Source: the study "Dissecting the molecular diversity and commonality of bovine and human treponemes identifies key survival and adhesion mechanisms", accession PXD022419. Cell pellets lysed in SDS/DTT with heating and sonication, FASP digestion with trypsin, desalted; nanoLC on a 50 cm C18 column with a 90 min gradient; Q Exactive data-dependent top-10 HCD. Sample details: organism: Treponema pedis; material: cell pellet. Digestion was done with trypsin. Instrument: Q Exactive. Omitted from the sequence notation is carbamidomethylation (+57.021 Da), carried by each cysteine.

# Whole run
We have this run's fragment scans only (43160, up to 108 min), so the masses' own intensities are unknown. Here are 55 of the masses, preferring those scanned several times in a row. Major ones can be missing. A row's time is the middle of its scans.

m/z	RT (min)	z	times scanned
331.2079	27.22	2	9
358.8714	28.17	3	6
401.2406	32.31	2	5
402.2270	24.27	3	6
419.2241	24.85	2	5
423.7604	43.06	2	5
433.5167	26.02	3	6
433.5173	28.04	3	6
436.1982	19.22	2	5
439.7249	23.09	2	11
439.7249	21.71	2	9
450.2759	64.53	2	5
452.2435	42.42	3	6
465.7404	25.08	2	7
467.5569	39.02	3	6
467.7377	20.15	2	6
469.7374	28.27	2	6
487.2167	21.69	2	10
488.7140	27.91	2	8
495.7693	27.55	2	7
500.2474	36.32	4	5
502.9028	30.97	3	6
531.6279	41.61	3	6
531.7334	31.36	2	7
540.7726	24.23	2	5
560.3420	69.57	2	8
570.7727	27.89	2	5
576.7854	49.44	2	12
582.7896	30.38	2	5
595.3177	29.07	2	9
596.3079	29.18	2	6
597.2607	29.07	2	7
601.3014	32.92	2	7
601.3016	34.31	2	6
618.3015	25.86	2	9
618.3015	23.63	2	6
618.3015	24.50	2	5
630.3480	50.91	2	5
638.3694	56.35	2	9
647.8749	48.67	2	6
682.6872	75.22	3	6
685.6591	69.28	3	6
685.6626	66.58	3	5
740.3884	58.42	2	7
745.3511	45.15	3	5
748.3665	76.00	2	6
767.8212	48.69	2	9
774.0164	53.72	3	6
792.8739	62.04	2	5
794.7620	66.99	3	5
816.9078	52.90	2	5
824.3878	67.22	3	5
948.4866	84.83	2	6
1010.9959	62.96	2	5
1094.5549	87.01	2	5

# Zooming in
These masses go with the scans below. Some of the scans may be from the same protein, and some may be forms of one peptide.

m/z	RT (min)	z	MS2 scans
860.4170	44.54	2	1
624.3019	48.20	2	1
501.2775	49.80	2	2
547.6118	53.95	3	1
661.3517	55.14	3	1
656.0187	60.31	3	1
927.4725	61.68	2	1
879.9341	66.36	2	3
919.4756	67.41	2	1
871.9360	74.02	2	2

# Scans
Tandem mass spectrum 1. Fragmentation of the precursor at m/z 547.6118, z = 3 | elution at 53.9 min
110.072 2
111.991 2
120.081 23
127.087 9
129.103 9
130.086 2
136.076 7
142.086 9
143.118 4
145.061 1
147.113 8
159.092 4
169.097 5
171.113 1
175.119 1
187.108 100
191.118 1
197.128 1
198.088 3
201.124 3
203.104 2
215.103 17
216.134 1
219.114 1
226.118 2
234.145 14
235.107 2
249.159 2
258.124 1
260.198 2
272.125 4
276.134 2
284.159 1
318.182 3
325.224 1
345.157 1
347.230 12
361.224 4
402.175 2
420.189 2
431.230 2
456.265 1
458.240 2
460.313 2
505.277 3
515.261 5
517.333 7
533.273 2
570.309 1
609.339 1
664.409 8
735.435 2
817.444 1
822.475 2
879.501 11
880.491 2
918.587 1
Proposed sequence: KPVMGGEDFAWYLK
Confidence in the match: probable, 90%
Source protein: M20/M25/M40 family peptidase (TPE_0674, S5ZST7, Treponema pedis)
Fragment annotation: 147.11 = y1, 260.20 = y2, 609.34 = y4, 325.22 = b3, 456.27 = b4, 570.31 = b6, 129.10 = y1-18, 130.09 = y1-17, 120.08 = imm. F, 136.08 = imm. Y, 159.09 = imm. W
Apparently also in the isolation window: DVGSAFGILSK, 2+, precursor 547.30. Ions: 215.10 = b2, 234.15 = y2, 272.13 = b3, 347.23 = y3, 460.31 = y4, 517.33 = y5, 664.41 = y6, 822.48 = y8, 879.50 = y9

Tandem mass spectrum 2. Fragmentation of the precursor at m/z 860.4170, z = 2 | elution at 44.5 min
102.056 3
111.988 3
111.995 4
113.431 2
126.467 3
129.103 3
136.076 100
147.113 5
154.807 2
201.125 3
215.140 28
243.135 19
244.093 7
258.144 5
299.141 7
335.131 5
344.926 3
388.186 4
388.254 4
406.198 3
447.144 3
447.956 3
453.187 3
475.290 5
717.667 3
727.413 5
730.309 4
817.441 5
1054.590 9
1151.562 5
Proposed sequence: ELYYNGYVNESLQK
Confidence in the match: secure, 99%
Source protein: Serine phosphatase RsbU (TPE_0010, S5ZWT8, Treponema pedis)
Fragment annotation: 147.11 = y1, 388.25 = y3, 475.29 = y4, 817.44 = y7, 1151.56 = y10, 243.14 = b2, 406.20 = b3, 129.10 = y1-18, 258.14 = y2-17, 388.19 = b3-18, 102.06 = a1, 215.14 = a2, 201.13 = internal SL, 244.09 = internal NE, 136.08 = imm. Y

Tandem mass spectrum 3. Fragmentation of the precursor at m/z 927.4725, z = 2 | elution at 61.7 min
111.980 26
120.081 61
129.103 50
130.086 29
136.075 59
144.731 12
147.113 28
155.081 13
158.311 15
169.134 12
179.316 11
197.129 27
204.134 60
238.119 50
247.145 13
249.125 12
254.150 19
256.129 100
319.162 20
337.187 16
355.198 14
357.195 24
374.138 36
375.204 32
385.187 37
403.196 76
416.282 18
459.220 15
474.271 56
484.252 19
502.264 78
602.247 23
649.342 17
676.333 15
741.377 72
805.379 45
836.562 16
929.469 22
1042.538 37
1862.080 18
Proposed sequence: VPGTFVFLSTPM(+15.99)EIDGK
Confidence in the match: secure, 99%
Source protein: M20/M25/M40 family peptidase (TPE_0674, S5ZST7, Treponema pedis)
Fragment annotation: 147.11 = y1, 204.13 = y2, 319.16 = y3, 805.38 = y7, 197.13 = b2, 254.15 = b3, 355.20 = b4, 502.26 = b5, 129.10 = y1-18, 130.09 = y1-17, 1042.54 = y10-64, 741.38 = y13-18^2, 337.19 = b4-18, 484.25 = b5-18, 169.13 = a2, 474.27 = a5, 238.12 = internal PGT-18, 256.13 = internal PGT, 374.14 = internal PM(+15.99)E, 403.20 = internal PGTF, 602.25 = internal PM(+15.99)EID, 120.08 = imm. F

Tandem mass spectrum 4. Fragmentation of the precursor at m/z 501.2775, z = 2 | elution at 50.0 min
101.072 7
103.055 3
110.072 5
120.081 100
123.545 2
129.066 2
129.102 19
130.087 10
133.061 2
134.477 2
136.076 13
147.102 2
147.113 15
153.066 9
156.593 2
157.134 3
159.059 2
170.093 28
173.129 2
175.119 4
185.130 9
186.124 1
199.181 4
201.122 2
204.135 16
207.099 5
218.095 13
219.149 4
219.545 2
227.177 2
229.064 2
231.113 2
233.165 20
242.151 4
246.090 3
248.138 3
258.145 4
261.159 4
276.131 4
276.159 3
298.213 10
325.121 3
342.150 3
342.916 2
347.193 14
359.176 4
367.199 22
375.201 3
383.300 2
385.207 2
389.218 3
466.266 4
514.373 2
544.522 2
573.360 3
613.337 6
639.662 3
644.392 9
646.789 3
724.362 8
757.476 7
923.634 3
Proposed sequence: FLQFVYGK
Confidence in the match: secure, 99%
Source protein: Serine phosphatase RsbU (TPE_0010, S5ZWT8, Treponema pedis)
Fragment annotation: 147.11 = y1, 204.14 = y2, 367.20 = y3, 466.27 = y4, 613.34 = y5, 261.16 = b2, 389.22 = b3, 129.10 = y1-18, 130.09 = y1-17, 186.12 = y2-18, 724.36 = y6-17, 233.17 = a2, 242.15 = internal LQ, 375.20 = internal QFV, 101.07 = imm. Q, 120.08 = imm. F, 136.08 = imm. Y

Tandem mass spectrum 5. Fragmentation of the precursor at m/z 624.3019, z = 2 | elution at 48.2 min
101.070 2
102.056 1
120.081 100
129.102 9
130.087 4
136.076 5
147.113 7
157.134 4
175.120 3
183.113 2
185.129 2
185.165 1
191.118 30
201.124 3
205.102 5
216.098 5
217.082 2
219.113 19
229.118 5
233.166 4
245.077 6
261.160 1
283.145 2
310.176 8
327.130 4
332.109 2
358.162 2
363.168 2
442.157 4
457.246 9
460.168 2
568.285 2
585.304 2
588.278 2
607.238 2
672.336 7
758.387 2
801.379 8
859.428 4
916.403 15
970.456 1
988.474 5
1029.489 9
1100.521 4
Proposed sequence: FALDESQFYK
Confidence in the match: secure, 99%
Source protein: M20/M25/M40 family peptidase (TPE_0674, S5ZST7, Treponema pedis)
Fragment annotation: 147.11 = y1, 310.18 = y2, 457.25 = y3, 585.30 = y4, 672.34 = y5, 801.38 = y6, 916.40 = y7, 1029.49 = y8, 1100.52 = y9, 219.11 = b2, 129.10 = y1-18, 130.09 = y1-17, 191.12 = a2, 157.13 = internal AL-28, 185.13 = internal AL, 201.12 = internal LD-28, 216.10 = internal SQ, 217.08 = internal ES, 229.12 = internal LD, 245.08 = internal DE, 332.11 = internal DES, 358.16 = internal LDE, 363.17 = internal SQF, 460.17 = internal DESQ, 101.07 = imm. Q, 102.06 = imm. E, 120.08 = imm. F, 136.08 = imm. Y
Apparently also in the isolation window: LFETGLSYYR, 2+, precursor 624.82. Ions: 175.12 = y1, 261.16 = b2, 588.28 = y4, 758.39 = y6, 859.43 = y7, 988.47 = y8

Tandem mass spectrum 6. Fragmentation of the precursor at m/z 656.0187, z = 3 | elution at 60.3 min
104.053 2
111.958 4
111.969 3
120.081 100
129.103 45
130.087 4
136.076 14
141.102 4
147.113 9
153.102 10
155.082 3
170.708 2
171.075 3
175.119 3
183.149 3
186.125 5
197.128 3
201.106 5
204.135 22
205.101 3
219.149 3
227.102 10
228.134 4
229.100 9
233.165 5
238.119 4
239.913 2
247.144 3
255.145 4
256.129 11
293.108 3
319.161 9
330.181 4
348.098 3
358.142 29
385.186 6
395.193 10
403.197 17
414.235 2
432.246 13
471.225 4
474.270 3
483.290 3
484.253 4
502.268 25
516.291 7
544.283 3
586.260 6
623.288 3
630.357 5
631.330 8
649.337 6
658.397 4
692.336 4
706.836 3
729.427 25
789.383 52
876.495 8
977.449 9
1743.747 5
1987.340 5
Relative to scan 3, the neutral mass is about 112.10 Da heavier. Shared peaks include that scan's y1, y2 and y3.
Proposed sequence: KVPGTFVFLSTPMEIDGK
Confidence in the match: secure, 99%
Source protein: M20/M25/M40 family peptidase (TPE_0674, S5ZST7, Treponema pedis)
Fragment annotation: 147.11 = y1, 204.14 = y2, 319.16 = y3, 432.25 = y4, 692.34 = y6, 789.38 = y7, 395.19 = y7^2, 977.45 = y9, 483.29 = b5, 630.36 = b6, 729.43 = b7, 876.50 = b8, 129.10 = y1-18, 130.09 = y1-17, 186.13 = y2-18, 414.24 = y4-18, 155.08 = internal PG, 197.13 = internal VP, 201.11 = internal PM-28, 219.15 = internal FV-28, 229.10 = internal PM, 238.12 = internal PGT-18, 247.14 = internal FV, 256.13 = internal PGT, 358.14 = internal PME, 403.20 = internal PGTF, 471.23 = internal PMEI, 502.27 = internal PGTFV, 649.34 = internal PGTFVF, 104.05 = imm. M, 120.08 = imm. F

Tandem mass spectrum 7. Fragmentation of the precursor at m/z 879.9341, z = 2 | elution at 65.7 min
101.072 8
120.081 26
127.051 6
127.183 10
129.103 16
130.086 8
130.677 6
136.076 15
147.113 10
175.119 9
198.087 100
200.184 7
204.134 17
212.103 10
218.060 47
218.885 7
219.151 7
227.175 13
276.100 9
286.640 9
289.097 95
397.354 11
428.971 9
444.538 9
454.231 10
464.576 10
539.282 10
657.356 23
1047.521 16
Proposed sequence: GCALFVNYIM(+15.99)QELGK
Confidence in the match: probable, 90%
Source protein: M20/M25/M40 family peptidase (TPE_0674, S5ZST7, Treponema pedis)
Fragment annotation: 147.11 = y1, 204.13 = y2, 218.06 = b2, 289.10 = b3, 129.10 = y1-18, 130.09 = y1-17, 657.36 = y6-64, 276.10 = internal M(+15.99)Q, 101.07 = imm. Q, 120.08 = imm. F, 136.08 = imm. Y

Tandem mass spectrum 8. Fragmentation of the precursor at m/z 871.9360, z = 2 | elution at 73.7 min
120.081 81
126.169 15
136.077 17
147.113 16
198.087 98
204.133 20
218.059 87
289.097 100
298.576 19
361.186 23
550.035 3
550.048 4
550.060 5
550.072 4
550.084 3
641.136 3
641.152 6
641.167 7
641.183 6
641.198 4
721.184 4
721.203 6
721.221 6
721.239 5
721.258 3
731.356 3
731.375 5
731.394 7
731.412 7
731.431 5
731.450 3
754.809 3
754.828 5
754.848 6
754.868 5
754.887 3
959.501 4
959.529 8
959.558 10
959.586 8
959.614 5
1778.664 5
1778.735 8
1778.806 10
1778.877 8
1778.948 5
Relative to scan 7, the neutral mass is about 16.00 Da lighter. Shared peaks include that scan's b2, b3, y1 and y2.
Proposed sequence: GCALFVNYIMQELGK
Confidence in the match: favoured, 80%
Source protein: M20/M25/M40 family peptidase (TPE_0674, S5ZST7, Treponema pedis), if the peptide is right
Fragment annotation: 147.11 = y1, 204.13 = y2, 218.06 = b2, 289.10 = b3, 754.89 = y13-17^2, 361.19 = internal FVN, 120.08 = imm. F, 136.08 = imm. Y

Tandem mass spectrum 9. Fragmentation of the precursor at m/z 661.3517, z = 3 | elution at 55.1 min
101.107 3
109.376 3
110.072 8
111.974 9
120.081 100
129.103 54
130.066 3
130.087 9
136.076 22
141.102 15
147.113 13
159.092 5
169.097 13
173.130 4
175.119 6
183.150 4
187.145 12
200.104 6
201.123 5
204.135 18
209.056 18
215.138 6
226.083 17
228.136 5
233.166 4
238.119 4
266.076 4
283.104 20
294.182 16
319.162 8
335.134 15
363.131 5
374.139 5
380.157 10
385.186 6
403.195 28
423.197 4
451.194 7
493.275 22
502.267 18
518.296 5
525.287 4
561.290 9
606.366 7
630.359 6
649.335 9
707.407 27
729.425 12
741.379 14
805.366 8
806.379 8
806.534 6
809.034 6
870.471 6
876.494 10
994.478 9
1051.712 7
Against scan 6, this peptide measures about 16.00 Da heavier. Recurring here: scan 6's b6, b7, b8, y1, y2 and y3. Moved by the same mass, divided by the ion's charge: that scan's y7 to 805.37, y7^2 to 403.20.
Proposed sequence: KVPGTFVFLSTPM(+15.99)EIDGK
Confidence in the match: probable, 90%
Source protein: M20/M25/M40 family peptidase (TPE_0674, S5ZST7, Treponema pedis)
Fragment annotation: 147.11 = y1, 204.14 = y2, 319.16 = y3, 561.29 = y5, 805.37 = y7, 403.20 = y7^2, 630.36 = b6, 729.43 = b7, 876.49 = b8, 129.10 = y1-18, 130.09 = y1-17, 741.38 = y13-18^2, 101.11 = a1, 374.14 = internal PM(+15.99)E, 502.27 = internal PGTFV, 649.34 = internal PGTFVF, 120.08 = imm. F

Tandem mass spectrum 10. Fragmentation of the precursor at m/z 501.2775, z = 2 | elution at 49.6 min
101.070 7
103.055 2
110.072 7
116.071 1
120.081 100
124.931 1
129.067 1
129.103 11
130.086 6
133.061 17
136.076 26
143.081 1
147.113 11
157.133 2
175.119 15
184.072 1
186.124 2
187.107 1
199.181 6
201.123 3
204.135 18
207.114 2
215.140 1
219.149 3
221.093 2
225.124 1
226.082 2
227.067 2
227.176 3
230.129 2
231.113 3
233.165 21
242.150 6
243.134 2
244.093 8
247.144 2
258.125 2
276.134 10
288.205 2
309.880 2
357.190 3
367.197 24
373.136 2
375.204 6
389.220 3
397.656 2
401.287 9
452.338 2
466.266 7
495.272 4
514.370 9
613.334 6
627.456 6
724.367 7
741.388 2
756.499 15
Same precursor as scan 4 and at about the same time. Shared peaks include that scan's b3, y1, y2, y3, y4 and y5.
Proposed sequence: FLQFVYGK
Confidence in the match: secure, 99%
Source protein: Serine phosphatase RsbU (TPE_0010, S5ZWT8, Treponema pedis)
Fragment annotation: 147.11 = y1, 204.14 = y2, 367.20 = y3, 466.27 = y4, 613.33 = y5, 741.39 = y6, 389.22 = b3, 129.10 = y1-18, 130.09 = y1-17, 186.12 = y2-18, 187.11 = y2-17, 225.12 = y4-17^2, 724.37 = y6-17, 233.17 = a2, 219.15 = internal FV-28, 221.09 = internal YG, 242.15 = internal LQ, 247.14 = internal FV, 276.13 = internal QF, 375.20 = internal QFV, 101.07 = imm. Q, 120.08 = imm. F, 136.08 = imm. Y

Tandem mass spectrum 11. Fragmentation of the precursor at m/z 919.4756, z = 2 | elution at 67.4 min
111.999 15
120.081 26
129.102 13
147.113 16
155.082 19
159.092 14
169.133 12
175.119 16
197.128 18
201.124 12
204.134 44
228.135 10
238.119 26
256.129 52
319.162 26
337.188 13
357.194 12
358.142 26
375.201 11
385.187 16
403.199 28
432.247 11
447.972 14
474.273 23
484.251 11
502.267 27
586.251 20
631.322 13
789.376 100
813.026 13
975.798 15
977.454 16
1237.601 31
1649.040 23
Compared with scan 3, this peptide measures about 15.99 Da lighter. Shared peaks include scan 3's b2, b5, y1, y2 and y3. Moved by the same mass: scan 3's y7 to 789.38.
Proposed sequence: VPGTFVFLSTPMEIDGK
Confidence in the match: secure, 99%
Source protein: M20/M25/M40 family peptidase (TPE_0674, S5ZST7, Treponema pedis)
Fragment annotation: 147.11 = y1, 204.13 = y2, 319.16 = y3, 432.25 = y4, 789.38 = y7, 977.45 = y9, 1237.60 = y11, 197.13 = b2, 502.27 = b5, 129.10 = y1-18, 337.19 = b4-18, 484.25 = b5-18, 169.13 = a2, 474.27 = a5, 155.08 = internal PG, 201.12 = internal LS, 238.12 = internal PGT-18, 256.13 = internal PGT, 358.14 = internal PME, 403.20 = internal PGTF, 586.25 = internal PMEID, 120.08 = imm. F

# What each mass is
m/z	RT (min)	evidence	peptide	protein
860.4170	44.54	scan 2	ELYYNGYVNESLQK	Serine phosphatase RsbU (S5ZWT8)
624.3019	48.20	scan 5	FALDESQFYK	M20/M25/M40 family peptidase (S5ZST7)
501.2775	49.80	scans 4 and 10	FLQFVYGK	Serine phosphatase RsbU (S5ZWT8)
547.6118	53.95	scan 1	KPVMGGEDFAWYLK	M20/M25/M40 family peptidase (S5ZST7)
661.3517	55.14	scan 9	KVPGTFVFLSTPM(+15.99)EIDGK	M20/M25/M40 family peptidase (S5ZST7)
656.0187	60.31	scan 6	KVPGTFVFLSTPMEIDGK	M20/M25/M40 family peptidase (S5ZST7)
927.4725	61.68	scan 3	VPGTFVFLSTPM(+15.99)EIDGK	M20/M25/M40 family peptidase (S5ZST7)
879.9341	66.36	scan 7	GCALFVNYIM(+15.99)QELGK	M20/M25/M40 family peptidase (S5ZST7)
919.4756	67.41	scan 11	VPGTFVFLSTPMEIDGK	M20/M25/M40 family peptidase (S5ZST7)
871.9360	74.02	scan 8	GCALFVNYIMQELGK (uncertain)	M20/M25/M40 family peptidase (S5ZST7), if the peptide is right

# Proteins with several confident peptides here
- Scans 1, 3, 5, 6, 7, 9 and 11: 5 peptides of M20/M25/M40 family peptidase (TPE_0674, S5ZST7, Treponema pedis). These scans cover residues 326-357 and 366-390 of its 390 residues. Scan 8 may belong here too.
- Scans 2, 4 and 10: 2 peptides of Serine phosphatase RsbU (TPE_0010, S5ZWT8, Treponema pedis). These scans cover residues 28-41 and 75-82 of its 309 residues.